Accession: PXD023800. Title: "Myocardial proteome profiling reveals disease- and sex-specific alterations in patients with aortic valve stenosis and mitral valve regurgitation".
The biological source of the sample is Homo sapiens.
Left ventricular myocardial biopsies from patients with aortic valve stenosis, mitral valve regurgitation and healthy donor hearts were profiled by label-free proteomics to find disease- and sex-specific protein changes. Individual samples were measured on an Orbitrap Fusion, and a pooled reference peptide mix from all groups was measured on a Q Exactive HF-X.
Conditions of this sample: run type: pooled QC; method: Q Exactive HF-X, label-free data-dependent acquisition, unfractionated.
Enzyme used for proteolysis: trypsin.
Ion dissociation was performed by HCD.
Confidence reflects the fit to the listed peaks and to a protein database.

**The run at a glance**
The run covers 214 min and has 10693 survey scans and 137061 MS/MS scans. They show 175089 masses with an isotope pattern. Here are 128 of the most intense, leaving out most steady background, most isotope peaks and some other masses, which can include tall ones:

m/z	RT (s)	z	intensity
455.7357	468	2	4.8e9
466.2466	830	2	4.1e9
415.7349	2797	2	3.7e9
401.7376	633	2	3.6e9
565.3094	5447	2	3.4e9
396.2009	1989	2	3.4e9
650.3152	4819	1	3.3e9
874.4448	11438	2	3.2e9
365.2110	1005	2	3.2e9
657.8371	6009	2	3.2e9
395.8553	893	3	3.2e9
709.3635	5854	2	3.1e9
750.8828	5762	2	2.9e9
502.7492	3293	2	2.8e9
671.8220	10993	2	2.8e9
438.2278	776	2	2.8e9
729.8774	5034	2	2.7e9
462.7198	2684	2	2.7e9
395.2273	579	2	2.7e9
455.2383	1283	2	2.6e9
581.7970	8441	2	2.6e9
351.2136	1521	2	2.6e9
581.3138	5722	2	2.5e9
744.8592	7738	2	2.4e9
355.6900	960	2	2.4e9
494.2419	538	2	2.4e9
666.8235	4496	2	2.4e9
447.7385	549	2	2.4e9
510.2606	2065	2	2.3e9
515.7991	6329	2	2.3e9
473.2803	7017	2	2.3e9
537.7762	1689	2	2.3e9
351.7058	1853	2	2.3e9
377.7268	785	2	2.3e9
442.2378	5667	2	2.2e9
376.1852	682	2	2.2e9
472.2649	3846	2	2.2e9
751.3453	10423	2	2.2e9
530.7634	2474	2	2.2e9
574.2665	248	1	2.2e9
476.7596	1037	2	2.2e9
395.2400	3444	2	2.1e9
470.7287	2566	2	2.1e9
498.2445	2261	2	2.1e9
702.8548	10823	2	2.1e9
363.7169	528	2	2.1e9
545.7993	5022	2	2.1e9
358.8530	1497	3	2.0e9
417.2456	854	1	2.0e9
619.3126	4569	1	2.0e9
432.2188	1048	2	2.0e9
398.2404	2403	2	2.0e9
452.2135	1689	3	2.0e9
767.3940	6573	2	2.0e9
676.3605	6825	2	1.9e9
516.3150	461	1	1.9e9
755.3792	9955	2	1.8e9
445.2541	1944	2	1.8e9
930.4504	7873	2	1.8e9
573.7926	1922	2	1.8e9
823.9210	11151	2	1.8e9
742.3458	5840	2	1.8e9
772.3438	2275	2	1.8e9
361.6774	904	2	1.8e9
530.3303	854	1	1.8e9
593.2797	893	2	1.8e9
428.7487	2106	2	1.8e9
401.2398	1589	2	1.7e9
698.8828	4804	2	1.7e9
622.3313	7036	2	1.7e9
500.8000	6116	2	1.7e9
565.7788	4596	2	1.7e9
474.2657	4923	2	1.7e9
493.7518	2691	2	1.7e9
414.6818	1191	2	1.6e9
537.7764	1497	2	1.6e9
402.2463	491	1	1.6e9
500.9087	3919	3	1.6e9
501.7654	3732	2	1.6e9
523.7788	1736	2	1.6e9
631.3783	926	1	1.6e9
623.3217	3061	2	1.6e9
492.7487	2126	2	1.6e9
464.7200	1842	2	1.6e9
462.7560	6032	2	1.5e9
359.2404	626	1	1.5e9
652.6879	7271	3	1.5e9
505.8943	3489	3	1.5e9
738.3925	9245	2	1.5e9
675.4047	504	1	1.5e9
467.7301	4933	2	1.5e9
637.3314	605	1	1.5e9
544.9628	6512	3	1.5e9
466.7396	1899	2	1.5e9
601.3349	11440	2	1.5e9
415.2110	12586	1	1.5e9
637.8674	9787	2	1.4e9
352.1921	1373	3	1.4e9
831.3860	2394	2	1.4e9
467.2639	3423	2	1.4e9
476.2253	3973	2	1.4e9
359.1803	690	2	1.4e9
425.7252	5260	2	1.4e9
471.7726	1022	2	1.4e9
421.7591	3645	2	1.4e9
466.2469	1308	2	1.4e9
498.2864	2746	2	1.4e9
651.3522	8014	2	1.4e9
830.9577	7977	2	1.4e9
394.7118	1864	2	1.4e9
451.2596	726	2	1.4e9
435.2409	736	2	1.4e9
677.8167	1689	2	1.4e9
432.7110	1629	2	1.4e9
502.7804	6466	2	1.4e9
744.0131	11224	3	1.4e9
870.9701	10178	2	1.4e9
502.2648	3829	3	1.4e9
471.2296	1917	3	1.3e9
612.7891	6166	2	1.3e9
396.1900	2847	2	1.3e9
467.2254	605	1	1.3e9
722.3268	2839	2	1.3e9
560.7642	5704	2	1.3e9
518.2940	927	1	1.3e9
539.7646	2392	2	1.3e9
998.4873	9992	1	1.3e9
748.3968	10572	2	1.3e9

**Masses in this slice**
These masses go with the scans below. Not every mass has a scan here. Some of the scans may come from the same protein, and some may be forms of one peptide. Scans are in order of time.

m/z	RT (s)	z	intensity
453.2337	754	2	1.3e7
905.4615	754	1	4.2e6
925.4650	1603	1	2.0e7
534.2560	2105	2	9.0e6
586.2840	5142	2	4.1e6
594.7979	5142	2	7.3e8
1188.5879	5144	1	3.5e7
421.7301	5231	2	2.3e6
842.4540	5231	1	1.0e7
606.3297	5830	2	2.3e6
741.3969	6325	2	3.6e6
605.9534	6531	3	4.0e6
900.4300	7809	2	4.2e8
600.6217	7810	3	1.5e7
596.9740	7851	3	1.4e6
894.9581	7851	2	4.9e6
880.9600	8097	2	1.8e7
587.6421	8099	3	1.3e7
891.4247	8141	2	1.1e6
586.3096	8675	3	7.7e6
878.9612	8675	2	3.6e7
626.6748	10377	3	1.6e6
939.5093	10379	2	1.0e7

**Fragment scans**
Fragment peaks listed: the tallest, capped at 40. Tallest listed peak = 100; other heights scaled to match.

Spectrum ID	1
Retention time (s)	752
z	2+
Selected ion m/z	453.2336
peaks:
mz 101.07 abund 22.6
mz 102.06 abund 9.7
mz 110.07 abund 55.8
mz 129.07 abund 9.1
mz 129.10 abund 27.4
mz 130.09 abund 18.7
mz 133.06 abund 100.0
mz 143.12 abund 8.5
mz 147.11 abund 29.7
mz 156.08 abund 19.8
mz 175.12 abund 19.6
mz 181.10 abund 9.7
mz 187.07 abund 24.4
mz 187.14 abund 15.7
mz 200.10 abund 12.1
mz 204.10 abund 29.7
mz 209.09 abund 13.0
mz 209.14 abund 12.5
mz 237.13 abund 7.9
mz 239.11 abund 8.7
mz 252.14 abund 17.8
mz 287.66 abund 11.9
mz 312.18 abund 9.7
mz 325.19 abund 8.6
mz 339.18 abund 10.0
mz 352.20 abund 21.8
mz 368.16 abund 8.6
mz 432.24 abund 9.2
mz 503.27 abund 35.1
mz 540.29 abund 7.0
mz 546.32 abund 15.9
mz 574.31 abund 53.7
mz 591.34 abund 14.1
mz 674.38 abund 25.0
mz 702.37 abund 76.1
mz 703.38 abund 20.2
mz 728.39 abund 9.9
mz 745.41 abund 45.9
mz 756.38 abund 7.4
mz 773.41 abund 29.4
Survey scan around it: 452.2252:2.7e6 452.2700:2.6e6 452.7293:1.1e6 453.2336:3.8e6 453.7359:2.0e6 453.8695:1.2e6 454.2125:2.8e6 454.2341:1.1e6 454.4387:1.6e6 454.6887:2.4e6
Identified fragments:
133.06 y1 +N
204.10 y2 +A
432.24 b3 +RQF
503.27 b4 +A
252.14 b4(2+)
574.31 b5 +A
287.66 b5(2+)
702.37 b6 +Q
773.41 b7 +A
187.07 y2-NH3
756.38 b7-NH3
546.32 a5
674.38 a6
745.41 a7
200.10 internal AQ
101.07 imm. Q
Top hit: RQFAAQAN, probability 98%
Source protein: Alpha-actinin-2 (ACTN2, P35609) (or a close relative)

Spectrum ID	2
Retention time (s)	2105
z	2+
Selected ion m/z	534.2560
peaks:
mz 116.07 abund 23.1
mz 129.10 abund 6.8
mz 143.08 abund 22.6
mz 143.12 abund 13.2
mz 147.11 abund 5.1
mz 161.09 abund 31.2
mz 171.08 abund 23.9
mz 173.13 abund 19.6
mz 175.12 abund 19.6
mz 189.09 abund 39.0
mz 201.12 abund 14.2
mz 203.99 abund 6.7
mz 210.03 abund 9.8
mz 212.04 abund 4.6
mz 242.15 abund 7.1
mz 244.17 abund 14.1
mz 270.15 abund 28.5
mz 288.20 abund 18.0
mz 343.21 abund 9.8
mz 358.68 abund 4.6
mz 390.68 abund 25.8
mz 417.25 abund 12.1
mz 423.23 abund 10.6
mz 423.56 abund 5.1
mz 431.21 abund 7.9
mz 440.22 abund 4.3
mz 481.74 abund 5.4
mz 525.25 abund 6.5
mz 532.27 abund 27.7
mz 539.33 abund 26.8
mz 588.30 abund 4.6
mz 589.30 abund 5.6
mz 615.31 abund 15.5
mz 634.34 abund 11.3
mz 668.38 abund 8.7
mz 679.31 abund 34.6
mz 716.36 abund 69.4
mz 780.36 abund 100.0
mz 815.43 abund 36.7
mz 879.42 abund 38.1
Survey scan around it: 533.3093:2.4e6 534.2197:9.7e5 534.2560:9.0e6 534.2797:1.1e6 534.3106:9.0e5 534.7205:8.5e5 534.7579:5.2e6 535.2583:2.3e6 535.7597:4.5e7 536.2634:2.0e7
Identified fragments:
175.12 y1 +R
288.20 y2 +L
417.25 y3 +E
532.27 y4 +D
679.31 y5 +M[+15.9949]
780.36 y6 +T
390.68 y6(2+)
879.42 y7 +V
440.22 y7(2+)
189.09 b2 +ST
615.31 y5-CH4SO
716.36 y6-CH4SO
358.68 y6-CH4SO(2+)
815.43 y7-CH4SO
431.21 y7-H2O(2+)
481.74 y8-H2O(2+)
171.08 b2-H2O
270.15 b3-H2O
161.09 a2
525.25 precursor-H2O(2+)
173.13 internal TV-CO
201.12 internal TV
Top hit: STVTM[+15.9949]DELR, probability 99%
Source protein: Alpha-actinin-2 (ACTN2, P35609)

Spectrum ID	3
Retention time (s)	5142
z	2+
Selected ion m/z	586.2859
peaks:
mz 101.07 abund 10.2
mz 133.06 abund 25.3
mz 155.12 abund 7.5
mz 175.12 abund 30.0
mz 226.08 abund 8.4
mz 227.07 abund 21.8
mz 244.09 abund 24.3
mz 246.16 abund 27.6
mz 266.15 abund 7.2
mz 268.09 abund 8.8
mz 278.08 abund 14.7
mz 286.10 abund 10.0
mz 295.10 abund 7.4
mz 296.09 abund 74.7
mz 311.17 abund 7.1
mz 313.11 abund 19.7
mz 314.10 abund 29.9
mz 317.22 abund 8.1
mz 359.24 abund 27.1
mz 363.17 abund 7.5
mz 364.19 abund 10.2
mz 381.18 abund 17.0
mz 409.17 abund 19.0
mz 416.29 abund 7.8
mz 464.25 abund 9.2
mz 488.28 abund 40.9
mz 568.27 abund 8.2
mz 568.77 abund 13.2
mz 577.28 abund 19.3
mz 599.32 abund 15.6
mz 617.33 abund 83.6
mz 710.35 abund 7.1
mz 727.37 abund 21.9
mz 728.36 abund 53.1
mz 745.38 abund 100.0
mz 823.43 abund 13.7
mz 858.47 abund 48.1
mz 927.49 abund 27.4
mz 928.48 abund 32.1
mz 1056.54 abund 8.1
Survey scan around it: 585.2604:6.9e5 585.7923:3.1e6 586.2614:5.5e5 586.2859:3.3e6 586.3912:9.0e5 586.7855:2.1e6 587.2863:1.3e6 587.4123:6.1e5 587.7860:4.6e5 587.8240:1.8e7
Identified fragments: -
Top hit: no confident match

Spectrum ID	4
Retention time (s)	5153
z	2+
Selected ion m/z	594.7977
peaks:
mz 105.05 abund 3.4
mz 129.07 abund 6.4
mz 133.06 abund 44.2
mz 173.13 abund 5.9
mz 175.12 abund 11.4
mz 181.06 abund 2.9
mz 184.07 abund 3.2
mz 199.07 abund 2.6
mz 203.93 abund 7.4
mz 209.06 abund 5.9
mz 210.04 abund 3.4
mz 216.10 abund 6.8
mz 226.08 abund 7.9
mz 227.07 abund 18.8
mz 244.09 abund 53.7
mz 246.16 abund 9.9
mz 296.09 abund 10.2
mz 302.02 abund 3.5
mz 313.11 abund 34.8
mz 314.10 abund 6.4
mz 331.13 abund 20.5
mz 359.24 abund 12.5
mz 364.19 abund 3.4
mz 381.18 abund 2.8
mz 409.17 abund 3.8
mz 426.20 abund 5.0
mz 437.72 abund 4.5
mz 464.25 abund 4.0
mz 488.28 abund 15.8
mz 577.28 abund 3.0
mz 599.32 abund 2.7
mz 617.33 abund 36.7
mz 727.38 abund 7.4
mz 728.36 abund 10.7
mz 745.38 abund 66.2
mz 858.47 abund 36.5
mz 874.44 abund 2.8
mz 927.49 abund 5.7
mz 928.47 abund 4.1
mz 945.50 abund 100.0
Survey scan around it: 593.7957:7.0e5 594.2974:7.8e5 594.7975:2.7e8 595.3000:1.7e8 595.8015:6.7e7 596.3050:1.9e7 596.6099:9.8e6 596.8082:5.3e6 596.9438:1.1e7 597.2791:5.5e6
Identified fragments:
175.12 y1 +R
246.16 y2 +A
359.24 y3 +L
488.28 y4 +E
617.33 y5 +E
745.38 y6 +Q
858.47 y7 +L
945.50 y8 +S
244.09 b2 +DQ
331.13 b3 +S
599.32 y5-H2O
727.38 y6-H2O
728.36 y6-NH3
364.19 y6-H2O(2+)
927.49 y8-H2O
928.47 y8-NH3
464.25 y8-H2O(2+)
226.08 b2-H2O
227.07 b2-NH3
313.11 b3-H2O
314.10 b3-NH3
426.20 b4-H2O
216.10 a2
Top hit: DQSLQEELAR, probability 99%
Source protein: Alpha-actinin-2 (ACTN2, P35609)

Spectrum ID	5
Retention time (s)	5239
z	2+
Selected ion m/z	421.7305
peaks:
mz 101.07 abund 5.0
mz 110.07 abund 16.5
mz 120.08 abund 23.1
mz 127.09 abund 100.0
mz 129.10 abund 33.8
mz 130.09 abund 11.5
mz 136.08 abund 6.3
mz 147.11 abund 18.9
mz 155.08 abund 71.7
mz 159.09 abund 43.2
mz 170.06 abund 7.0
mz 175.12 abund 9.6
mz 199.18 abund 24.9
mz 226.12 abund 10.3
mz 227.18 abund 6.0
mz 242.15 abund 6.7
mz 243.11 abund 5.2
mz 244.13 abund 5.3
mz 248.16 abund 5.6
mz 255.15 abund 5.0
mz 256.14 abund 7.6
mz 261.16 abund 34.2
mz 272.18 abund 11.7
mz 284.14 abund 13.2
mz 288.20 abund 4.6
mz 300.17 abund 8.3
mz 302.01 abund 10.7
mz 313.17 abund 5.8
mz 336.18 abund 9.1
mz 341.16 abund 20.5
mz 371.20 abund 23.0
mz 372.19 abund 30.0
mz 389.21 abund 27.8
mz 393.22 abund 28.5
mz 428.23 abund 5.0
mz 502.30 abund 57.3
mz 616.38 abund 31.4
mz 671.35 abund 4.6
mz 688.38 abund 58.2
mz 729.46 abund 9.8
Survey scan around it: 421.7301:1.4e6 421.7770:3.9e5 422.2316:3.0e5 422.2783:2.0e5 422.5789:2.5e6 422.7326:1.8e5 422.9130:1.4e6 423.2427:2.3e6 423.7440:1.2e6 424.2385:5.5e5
Identified fragments:
147.11 y1 +K
261.16 y2 +N
389.21 y3 +Q
502.30 y4 +I
688.38 y5 +W
393.22 y6(2+) +P
155.08 b2 +GP
341.16 b3 +W
129.10 y1-H2O
130.09 y1-NH3
244.13 y2-NH3
371.20 y3-H2O
372.19 y3-NH3
671.35 y5-NH3
336.18 y5-NH3(2+)
127.09 a2
313.17 a3
242.15 internal IQ
243.11 internal QN
256.14 internal PW-CO
272.18 internal WI-CO
284.14 internal PW
300.17 internal WI
428.23 internal WIQ
101.07 imm. Q
159.09 imm. W
Top hit: GPWIQNK, probability 99%
Source protein: Alpha-actinin-2 (ACTN2, P35609)

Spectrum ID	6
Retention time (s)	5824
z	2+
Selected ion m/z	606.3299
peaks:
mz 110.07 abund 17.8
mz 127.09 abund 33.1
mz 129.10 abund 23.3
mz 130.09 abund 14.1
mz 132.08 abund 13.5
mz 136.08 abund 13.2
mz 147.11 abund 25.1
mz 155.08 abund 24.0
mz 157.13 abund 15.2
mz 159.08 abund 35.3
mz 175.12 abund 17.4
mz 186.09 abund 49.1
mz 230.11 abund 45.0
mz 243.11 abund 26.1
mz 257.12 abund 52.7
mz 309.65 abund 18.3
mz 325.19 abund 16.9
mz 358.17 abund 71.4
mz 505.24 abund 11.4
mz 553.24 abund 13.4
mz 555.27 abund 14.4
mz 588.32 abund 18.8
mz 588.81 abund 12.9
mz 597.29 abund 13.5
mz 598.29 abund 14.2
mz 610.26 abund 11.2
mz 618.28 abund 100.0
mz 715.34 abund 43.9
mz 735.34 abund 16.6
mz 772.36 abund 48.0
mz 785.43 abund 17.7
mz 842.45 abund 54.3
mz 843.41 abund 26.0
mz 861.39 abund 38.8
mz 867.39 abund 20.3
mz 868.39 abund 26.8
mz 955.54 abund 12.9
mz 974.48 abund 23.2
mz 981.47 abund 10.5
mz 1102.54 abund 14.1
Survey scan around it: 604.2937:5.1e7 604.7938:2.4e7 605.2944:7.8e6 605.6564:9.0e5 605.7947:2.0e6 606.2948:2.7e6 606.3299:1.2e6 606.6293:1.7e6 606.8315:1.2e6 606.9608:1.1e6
Identified fragments:
147.11 y1 +K
785.43 y6
842.45 y7 +G
955.54 y8 +I
186.09 b2 +AN
257.12 b3 +A
129.10 y1-H2O
130.09 y1-NH3
Top hit: ANAIGPWIQNK, probability 99%
Source protein: Alpha-actinin-2 (ACTN2, P35609)

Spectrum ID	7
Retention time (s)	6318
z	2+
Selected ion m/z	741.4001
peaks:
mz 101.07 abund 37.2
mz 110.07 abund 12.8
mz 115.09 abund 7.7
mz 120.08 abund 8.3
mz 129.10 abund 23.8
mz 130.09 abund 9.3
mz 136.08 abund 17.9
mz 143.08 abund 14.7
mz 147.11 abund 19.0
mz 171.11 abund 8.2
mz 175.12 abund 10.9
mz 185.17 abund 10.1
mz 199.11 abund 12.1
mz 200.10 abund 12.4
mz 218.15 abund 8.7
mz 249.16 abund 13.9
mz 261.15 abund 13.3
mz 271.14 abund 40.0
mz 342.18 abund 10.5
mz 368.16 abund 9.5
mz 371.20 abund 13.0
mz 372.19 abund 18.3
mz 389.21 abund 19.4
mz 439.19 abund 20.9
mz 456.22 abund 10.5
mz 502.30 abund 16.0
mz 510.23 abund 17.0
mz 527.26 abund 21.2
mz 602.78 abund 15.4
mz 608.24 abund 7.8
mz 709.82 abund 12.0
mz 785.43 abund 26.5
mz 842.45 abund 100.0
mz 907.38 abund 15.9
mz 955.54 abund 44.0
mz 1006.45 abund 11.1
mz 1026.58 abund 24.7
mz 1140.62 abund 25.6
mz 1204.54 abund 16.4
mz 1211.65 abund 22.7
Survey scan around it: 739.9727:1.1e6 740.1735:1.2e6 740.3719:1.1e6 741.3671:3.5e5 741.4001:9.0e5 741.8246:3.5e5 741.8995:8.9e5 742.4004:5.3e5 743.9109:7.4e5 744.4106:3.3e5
Against scan 6, this peptide measures about 270.14 Da heavier. Shared peaks include scan 6's y1, y6, y7 and y8. Shifted by that mass: that scan's b2 to 456.22 (b5 here), b3 to 527.26 (b6 here).
Identified fragments:
147.11 y1 +K
261.15 y2 +N
389.21 y3 +Q
502.30 y4 +I
785.43 y6 +PW
842.45 y7 +G
955.54 y8 +I
1026.58 y9 +A
1140.62 y10 +N
1211.65 y11 +A
143.08 b2 +AA
271.14 b3 +Q
342.18 b4 +A
456.22 b5 +N
527.26 b6 +A
129.10 y1-H2O
130.09 y1-NH3
372.19 y3-NH3
439.19 b5-NH3
510.23 b6-NH3
115.09 a2
171.11 internal IG
200.10 internal AQ
101.07 imm. Q
Top hit: AAQANAIGPWIQNK, probability 99%
Source protein: Alpha-actinin-2 (ACTN2, P35609)

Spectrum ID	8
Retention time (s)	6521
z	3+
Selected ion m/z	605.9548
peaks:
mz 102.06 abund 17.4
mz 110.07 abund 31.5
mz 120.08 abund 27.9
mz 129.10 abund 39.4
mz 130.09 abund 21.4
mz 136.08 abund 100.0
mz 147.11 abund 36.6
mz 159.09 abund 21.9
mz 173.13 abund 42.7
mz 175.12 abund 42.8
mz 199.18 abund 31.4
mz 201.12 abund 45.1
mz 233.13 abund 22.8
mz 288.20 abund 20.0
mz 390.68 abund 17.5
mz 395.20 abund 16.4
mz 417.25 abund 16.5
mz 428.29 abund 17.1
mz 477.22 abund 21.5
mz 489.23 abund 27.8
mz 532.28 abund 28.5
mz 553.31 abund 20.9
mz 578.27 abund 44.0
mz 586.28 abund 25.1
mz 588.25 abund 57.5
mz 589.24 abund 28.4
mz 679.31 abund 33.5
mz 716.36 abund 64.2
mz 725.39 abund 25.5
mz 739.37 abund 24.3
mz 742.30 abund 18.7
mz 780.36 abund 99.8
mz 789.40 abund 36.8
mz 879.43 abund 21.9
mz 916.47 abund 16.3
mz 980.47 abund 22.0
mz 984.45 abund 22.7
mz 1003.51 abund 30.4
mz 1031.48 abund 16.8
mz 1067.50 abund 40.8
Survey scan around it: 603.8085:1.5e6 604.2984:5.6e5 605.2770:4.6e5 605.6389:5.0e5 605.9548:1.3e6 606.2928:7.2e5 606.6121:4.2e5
Compared with scan 2, the neutral mass is about 748.35 Da heavier. The peaks in common include that scan's y1, y2, y3, y4, y5, y6, y6(2+) and y7.
Identified fragments:
175.12 y1 +R
288.20 y2 +L
417.25 y3 +E
532.28 y4 +D
679.31 y5 +M[+15.9949]
780.36 y6 +T
390.68 y6(2+)
879.43 y7 +V
980.47 y8 +T
1067.50 y9 +S
201.12 b2 +IS
489.23 b5 +SSN
586.28 b6 +P
716.36 y6-CH4SO
916.47 y8-CH4SO
1003.51 y9-CH4SO
173.13 a2
102.06 imm. E
136.08 imm. Y
Top hit: ISSSNPYSTVTM[+15.9949]DELR, probability 99%
Source protein: Alpha-actinin-2 (ACTN2, P35609)

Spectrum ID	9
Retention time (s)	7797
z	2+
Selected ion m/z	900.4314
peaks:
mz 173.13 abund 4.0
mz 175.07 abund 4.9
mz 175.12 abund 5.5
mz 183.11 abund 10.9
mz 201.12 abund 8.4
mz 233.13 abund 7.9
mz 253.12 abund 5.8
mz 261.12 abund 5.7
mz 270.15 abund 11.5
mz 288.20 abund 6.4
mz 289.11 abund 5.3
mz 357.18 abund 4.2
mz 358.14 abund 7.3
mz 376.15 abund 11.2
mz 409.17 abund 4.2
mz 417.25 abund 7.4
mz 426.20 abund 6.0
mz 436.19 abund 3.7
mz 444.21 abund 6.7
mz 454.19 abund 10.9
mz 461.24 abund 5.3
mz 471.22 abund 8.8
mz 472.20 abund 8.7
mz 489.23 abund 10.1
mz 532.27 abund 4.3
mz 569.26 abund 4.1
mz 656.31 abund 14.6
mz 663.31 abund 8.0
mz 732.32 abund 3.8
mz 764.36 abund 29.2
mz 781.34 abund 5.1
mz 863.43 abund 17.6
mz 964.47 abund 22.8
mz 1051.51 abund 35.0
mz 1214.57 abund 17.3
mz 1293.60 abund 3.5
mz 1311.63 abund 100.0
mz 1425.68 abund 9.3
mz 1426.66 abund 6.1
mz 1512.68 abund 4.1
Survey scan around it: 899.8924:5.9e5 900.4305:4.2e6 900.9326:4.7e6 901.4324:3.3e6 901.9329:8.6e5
Against scan 8, this peptide measures about 15.99 Da lighter. The peaks in common include scan 8's b2, b5, y1, y2, y3 and y4. Moved by the same mass: scan 8's y5 to 663.31, y6 to 764.36, y7 to 863.43, y8 to 964.47, y9 to 1051.51.
Identified fragments:
175.12 y1 +R
288.20 y2 +L
417.25 y3 +E
532.27 y4 +D
663.31 y5 +M
764.36 y6 +T
863.43 y7 +V
964.47 y8 +T
1051.51 y9 +S
1214.57 y10 +Y
1311.63 y11 +P
656.31 y11(2+)
1425.68 y12 +N
201.12 b2 +IS
489.23 b5 +SSN
1293.60 y11-H2O
183.11 b2-H2O
270.15 b3-H2O
357.18 b4-H2O
471.22 b5-H2O
472.20 b5-NH3
569.26 b6-NH3
732.32 b7-NH3
173.13 a2
461.24 a5
175.07 internal SS
233.13 internal PY-CO
261.12 internal PY
289.11 internal SSN
376.15 internal SSSN
Top hit: ISSSNPYSTVTMDELR, probability 99%
Source protein: Alpha-actinin-2 (ACTN2, P35609)

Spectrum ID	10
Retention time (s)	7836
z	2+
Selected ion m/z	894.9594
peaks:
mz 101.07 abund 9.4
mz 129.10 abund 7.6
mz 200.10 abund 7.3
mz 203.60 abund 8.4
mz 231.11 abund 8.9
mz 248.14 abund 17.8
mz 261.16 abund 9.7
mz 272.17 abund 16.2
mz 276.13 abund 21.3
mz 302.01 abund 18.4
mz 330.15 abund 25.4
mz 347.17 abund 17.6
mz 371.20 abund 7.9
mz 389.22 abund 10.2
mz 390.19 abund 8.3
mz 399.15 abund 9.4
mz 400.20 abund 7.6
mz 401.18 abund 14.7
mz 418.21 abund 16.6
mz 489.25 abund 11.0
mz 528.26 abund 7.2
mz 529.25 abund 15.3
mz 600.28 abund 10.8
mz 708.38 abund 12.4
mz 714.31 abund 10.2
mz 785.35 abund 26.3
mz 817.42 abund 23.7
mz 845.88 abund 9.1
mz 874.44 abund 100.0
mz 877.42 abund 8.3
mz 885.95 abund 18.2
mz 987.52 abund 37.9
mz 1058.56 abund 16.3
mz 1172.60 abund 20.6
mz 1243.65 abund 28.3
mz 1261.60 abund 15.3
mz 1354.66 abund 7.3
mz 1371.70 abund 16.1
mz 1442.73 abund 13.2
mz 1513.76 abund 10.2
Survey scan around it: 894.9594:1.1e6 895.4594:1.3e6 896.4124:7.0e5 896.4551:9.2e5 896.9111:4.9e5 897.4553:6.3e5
Identified fragments:
261.16 y2 +NK
389.22 y3 +Q
817.42 y6 +PW[+31.9898]I
874.44 y7 +G
987.52 y8 +I
1058.56 y9 +A
1172.60 y10 +N
1243.65 y11 +A
1371.70 y12 +Q
1442.73 y13 +A
1513.76 y14 +A
276.13 b2 +QF
347.17 b3 +A
418.21 b4 +A
129.10 y1-H2O
371.20 y3-H2O
330.15 b3-NH3
400.20 b4-H2O
401.18 b4-NH3
528.26 b5-H2O
529.25 b5-NH3
600.28 b6-NH3
714.31 b7-NH3
785.35 b8-NH3
101.07 a1
248.14 a2
885.95 precursor-H2O(2+)
200.10 internal AQ
Top hit: QFAAQANAIGPW[+31.9898]IQNK, probability 85%; alternatively something unlisted, probability 15%
Source protein: Alpha-actinin-2 (ACTN2, P35609)

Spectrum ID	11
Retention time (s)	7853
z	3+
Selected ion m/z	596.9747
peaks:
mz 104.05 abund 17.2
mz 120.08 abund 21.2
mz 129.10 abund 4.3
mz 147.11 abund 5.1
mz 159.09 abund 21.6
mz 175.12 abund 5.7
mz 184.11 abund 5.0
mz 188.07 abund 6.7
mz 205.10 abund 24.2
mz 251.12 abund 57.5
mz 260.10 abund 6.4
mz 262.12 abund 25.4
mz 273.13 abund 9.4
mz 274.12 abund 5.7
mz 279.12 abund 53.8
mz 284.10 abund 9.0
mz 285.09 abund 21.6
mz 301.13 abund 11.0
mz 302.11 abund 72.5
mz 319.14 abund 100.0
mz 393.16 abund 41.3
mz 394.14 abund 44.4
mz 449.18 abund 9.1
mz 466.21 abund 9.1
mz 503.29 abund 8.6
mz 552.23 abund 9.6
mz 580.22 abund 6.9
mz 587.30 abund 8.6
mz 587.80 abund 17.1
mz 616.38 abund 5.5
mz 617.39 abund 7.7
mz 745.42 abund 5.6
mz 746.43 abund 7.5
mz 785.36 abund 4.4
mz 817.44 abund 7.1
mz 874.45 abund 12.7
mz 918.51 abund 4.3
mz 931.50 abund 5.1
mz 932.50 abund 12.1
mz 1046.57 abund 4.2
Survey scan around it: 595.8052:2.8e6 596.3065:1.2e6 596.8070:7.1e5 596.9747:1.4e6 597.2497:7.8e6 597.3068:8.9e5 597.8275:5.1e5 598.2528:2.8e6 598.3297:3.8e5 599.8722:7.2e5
Identified fragments:
147.11 y1 +K
874.45 y7
129.10 y1-H2O
785.36 b8-NH3
120.08 imm. F
159.09 imm. W
Top hit: QFAAQANAIGPW[+31.9898]IQNK, probability 25%; alternatively something unlisted, probability 75%
Source protein: Alpha-actinin-2 (ACTN2, P35609), if the peptide is right

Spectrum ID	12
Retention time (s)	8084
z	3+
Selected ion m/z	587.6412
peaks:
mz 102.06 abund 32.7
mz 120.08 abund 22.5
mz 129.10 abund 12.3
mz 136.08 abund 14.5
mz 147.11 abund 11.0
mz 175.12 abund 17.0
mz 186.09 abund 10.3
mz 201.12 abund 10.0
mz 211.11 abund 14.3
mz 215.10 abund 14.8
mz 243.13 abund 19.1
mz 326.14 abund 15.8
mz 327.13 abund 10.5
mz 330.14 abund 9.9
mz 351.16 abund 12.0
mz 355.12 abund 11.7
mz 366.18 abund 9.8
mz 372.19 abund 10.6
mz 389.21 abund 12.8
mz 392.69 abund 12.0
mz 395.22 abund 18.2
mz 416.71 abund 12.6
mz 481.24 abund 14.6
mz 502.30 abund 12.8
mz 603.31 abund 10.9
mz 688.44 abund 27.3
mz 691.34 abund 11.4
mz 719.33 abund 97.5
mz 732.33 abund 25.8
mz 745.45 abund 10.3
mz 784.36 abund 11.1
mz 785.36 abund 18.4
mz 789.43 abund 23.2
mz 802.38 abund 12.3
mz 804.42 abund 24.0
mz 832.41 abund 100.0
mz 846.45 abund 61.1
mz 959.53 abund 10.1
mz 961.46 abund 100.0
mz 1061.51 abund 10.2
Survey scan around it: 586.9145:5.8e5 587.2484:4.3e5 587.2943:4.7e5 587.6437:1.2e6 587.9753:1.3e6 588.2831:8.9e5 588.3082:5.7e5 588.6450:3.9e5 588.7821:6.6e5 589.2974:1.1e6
Identified fragments:
147.11 y1 +K
389.21 y3 +QN
502.30 y4 +I
789.43 y6 +PW[+3.9949]
395.22 y6(2+)
846.45 y7 +G
959.53 y8 +I
802.38 b8
129.10 y1-H2O
372.19 y3-NH3
330.14 b3-NH3
785.36 b8-NH3
120.08 imm. F
Top hit: QFAAQANAIGPW[+3.9949]IQNK, probability 40%; alternatively something unlisted, probability 60%
Source protein: Alpha-actinin-2 (ACTN2, P35609), if the peptide is right

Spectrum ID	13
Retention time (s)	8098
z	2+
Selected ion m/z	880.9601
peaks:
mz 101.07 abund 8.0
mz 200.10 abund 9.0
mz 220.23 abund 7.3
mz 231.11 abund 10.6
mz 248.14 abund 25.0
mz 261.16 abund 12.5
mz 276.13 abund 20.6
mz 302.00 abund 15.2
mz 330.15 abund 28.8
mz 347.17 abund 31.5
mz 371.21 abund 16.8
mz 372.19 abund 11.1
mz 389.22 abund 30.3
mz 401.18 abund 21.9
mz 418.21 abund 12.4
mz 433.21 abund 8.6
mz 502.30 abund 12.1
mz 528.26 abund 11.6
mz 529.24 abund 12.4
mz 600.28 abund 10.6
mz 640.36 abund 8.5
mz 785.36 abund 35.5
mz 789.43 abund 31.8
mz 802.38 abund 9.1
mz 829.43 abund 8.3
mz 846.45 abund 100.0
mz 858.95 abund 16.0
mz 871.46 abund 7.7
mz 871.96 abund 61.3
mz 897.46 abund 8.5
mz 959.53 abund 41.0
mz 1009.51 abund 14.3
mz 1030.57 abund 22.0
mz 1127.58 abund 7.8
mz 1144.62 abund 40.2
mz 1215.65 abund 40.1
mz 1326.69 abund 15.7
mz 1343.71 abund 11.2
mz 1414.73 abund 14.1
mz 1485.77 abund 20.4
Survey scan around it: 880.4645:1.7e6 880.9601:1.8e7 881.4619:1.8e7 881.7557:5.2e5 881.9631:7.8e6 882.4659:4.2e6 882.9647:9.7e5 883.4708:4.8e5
Against scan 10, this peptide measures about 28.00 Da lighter. Recurring here: scan 10's b2, b3, b4, y2 and y3. Shifted by that mass: that scan's y6 to 789.43, y7 to 846.45, y8 to 959.53, y9 to 1030.57, y10 to 1144.62.
Identified fragments:
261.16 y2 +NK
389.22 y3 +Q
502.30 y4 +I
789.43 y6 +PW[+3.9949]
846.45 y7 +G
959.53 y8 +I
1030.57 y9 +A
1144.62 y10 +N
1215.65 y11 +A
1343.71 y12 +Q
1414.73 y13 +A
1485.77 y14 +A
276.13 b2 +QF
347.17 b3 +A
418.21 b4 +A
802.38 b8
371.21 y3-H2O
372.19 y3-NH3
829.43 y7-NH3
1127.58 y10-NH3
1326.69 y12-NH3
330.15 b3-NH3
401.18 b4-NH3
528.26 b5-H2O
529.24 b5-NH3
600.28 b6-NH3
785.36 b8-NH3
897.46 b9-H2O
101.07 a1
248.14 a2
871.96 precursor-H2O(2+)
200.10 internal AQ
Top hit: QFAAQANAIGPW[+3.9949]IQNK, probability 90%
Source protein: Alpha-actinin-2 (ACTN2, P35609)

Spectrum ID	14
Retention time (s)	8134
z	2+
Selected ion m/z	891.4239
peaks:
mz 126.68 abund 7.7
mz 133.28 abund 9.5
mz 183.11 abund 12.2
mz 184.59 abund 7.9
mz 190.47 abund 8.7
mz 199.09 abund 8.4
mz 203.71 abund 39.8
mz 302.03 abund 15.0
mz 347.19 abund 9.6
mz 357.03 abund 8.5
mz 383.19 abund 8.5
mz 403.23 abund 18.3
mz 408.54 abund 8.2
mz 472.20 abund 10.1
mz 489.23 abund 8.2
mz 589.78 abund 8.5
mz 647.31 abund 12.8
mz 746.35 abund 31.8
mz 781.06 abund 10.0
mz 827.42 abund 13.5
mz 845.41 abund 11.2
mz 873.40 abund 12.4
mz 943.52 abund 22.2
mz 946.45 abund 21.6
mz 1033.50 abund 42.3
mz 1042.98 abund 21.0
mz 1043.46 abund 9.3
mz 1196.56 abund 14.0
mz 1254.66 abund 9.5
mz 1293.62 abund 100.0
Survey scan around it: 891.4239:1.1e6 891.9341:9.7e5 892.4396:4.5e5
Identified fragments:
746.35 y6
845.41 y7 +V
946.45 y8 +T
1033.50 y9 +S
1196.56 y10 +Y
1293.62 y11 +P
647.31 y11(2+)
489.23 b5
827.42 y7-H2O
589.78 y10-H2O(2+)
183.11 b2-H2O
472.20 b5-NH3
Top hit: ISSSNPYSTVTMD[-18.0106]ELR, probability 15%; alternatively ISSSNPYSTVT[-18.0106]MDELR, probability 15%; alternatively ISSSNPYSTVTMDE[-18.0106]LR, probability 5%; alternatively something unlisted, probability 65%
Source protein: Alpha-actinin-2 (ACTN2, P35609), if the peptide is right

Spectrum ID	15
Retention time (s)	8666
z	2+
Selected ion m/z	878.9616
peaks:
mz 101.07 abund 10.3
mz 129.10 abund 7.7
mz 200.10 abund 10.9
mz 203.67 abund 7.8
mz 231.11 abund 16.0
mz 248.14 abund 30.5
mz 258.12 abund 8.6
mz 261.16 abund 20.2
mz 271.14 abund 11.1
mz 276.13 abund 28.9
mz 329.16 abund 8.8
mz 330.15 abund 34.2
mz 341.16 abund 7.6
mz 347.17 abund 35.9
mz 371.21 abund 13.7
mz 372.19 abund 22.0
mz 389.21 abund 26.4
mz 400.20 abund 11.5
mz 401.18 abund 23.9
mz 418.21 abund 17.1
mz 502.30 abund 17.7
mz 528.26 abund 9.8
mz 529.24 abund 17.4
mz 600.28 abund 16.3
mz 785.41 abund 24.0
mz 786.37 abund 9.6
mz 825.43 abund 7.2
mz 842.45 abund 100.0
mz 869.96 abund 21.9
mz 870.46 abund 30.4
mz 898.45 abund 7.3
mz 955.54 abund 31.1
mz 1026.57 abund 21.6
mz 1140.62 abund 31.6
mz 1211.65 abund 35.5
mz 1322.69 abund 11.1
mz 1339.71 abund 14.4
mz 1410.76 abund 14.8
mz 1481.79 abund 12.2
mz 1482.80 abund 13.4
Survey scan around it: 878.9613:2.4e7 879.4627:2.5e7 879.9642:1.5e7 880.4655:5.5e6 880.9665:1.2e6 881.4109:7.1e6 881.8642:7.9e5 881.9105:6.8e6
Relative to scan 13, the neutral mass is about 4.00 Da lighter. The peaks in common include scan 13's b2, b3, b4, y2, y3 and y4. Moved by the same mass: scan 13's y7 to 842.45, y8 to 955.54, y9 to 1026.57, y10 to 1140.62, y11 to 1211.65.
Identified fragments:
261.16 y2 +NK
389.21 y3 +Q
502.30 y4 +I
842.45 y7 +GPW
955.54 y8 +I
1026.57 y9 +A
1140.62 y10 +N
1211.65 y11 +A
1339.71 y12 +Q
1410.76 y13 +A
1481.79 y14 +A
276.13 b2 +QF
347.17 b3 +A
418.21 b4 +A
129.10 y1-H2O
371.21 y3-H2O
372.19 y3-NH3
825.43 y7-NH3
1322.69 y12-NH3
258.12 b2-H2O
329.16 b3-H2O
330.15 b3-NH3
400.20 b4-H2O
401.18 b4-NH3
528.26 b5-H2O
529.24 b5-NH3
600.28 b6-NH3
101.07 a1
248.14 a2
869.96 precursor-H2O(2+)
200.10 internal AQ
271.14 internal AAQ
341.16 internal GPW
870.46 precursor-H2O(2+) 13C
1482.80 y14 13C
Top hit: QFAAQANAIGPWIQNK, probability 99%
Source protein: Alpha-actinin-2 (ACTN2, P35609)

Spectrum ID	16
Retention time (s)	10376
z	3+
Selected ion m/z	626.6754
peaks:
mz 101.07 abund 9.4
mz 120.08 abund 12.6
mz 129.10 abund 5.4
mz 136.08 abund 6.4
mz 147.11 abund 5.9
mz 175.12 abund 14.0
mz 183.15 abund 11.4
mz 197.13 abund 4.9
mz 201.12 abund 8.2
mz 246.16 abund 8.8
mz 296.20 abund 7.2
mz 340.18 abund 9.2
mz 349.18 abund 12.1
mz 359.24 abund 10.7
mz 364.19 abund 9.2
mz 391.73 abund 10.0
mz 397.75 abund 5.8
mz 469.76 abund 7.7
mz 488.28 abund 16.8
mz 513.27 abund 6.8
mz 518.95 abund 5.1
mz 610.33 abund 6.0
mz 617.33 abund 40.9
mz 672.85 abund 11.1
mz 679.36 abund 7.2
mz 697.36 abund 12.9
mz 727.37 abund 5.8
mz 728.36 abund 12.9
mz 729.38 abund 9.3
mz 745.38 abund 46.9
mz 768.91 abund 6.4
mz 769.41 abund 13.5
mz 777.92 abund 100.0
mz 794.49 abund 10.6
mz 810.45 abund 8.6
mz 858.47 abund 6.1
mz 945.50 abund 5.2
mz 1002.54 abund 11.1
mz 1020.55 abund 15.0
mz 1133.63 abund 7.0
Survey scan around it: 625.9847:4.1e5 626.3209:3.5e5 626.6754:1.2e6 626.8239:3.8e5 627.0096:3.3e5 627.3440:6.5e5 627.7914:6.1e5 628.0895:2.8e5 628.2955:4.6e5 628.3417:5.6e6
Against scan 4, the neutral mass is about 689.42 Da heavier. Recurring here: that scan's y1, y2, y3, y4, y5, y6, y7 and y8. Moved by the same mass: scan 4's b3 to 1020.55 (b9 here).
Identified fragments:
175.12 y1 +R
246.16 y2 +A
359.24 y3 +L
488.28 y4 +E
617.33 y5 +E
745.38 y6 +Q
858.47 y7 +L
945.50 y8 +S
672.85 y11(2+) +RDQ
777.92 y13(2+) +PI
518.95 y13(3+)
1020.55 b9
1133.63 b10 +L
727.37 y6-H2O
728.36 y6-NH3
364.19 y6-H2O(2+)
768.91 y13-H2O(2+)
769.41 y13-NH3(2+)
1002.54 b9-H2O
197.13 a2
296.20 a3
201.12 internal SL
610.33 internal PIRDQ
697.36 internal PIRDQS
101.07 imm. Q
Top hit: [-17.0265]-QLVPIRDQSLQEELAR, probability 99%
Source protein: Alpha-actinin-2 (ACTN2, P35609)

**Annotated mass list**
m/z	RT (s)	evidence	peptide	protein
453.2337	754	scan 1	RQFAAQAN	ACTN2 (or a close relative)
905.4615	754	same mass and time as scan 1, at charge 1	RQFAAQAN	ACTN2 (or a close relative)
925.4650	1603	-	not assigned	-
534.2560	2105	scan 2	STVTM[+15.9949]DELR	ACTN2
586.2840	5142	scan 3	not assigned	-
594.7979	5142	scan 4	DQSLQEELAR	ACTN2
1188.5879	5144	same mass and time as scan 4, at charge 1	DQSLQEELAR	ACTN2
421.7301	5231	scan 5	GPWIQNK	ACTN2
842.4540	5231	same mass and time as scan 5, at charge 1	GPWIQNK	ACTN2
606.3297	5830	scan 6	ANAIGPWIQNK	ACTN2
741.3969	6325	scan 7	AAQANAIGPWIQNK	ACTN2
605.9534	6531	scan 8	ISSSNPYSTVTM[+15.9949]DELR	ACTN2
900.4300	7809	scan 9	ISSSNPYSTVTMDELR	ACTN2
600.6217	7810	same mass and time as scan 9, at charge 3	ISSSNPYSTVTMDELR	ACTN2
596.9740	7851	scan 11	QFAAQANAIGPW[+31.9898]IQNK (only a guess)	ACTN2, if the peptide is right
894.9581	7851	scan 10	QFAAQANAIGPW[+31.9898]IQNK	ACTN2
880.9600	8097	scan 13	QFAAQANAIGPW[+3.9949]IQNK	ACTN2
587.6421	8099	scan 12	QFAAQANAIGPW[+3.9949]IQNK (only a guess)	ACTN2, if the peptide is right
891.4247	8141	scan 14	ISSSNPYSTVTMD[-18.0106]ELR (only a guess)	ACTN2, if the peptide is right
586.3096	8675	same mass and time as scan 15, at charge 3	QFAAQANAIGPWIQNK	ACTN2
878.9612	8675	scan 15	QFAAQANAIGPWIQNK	ACTN2
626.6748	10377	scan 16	[-17.0265]-QLVPIRDQSLQEELAR	ACTN2
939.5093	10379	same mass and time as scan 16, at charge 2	[-17.0265]-QLVPIRDQSLQEELAR	ACTN2

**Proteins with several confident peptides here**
- Scans 1, 2, 4, 5, 6, 7, 8, 9, 10, 13, 15 and 16: 9 peptides of Alpha-actinin-2 (ACTN2, P35609). These scans cover residues 593-608, 616-631 and 640-656 of its 894 residues. 1 of the peptides could also come from a close relative. Scans 11, 12 and 14 may belong here too.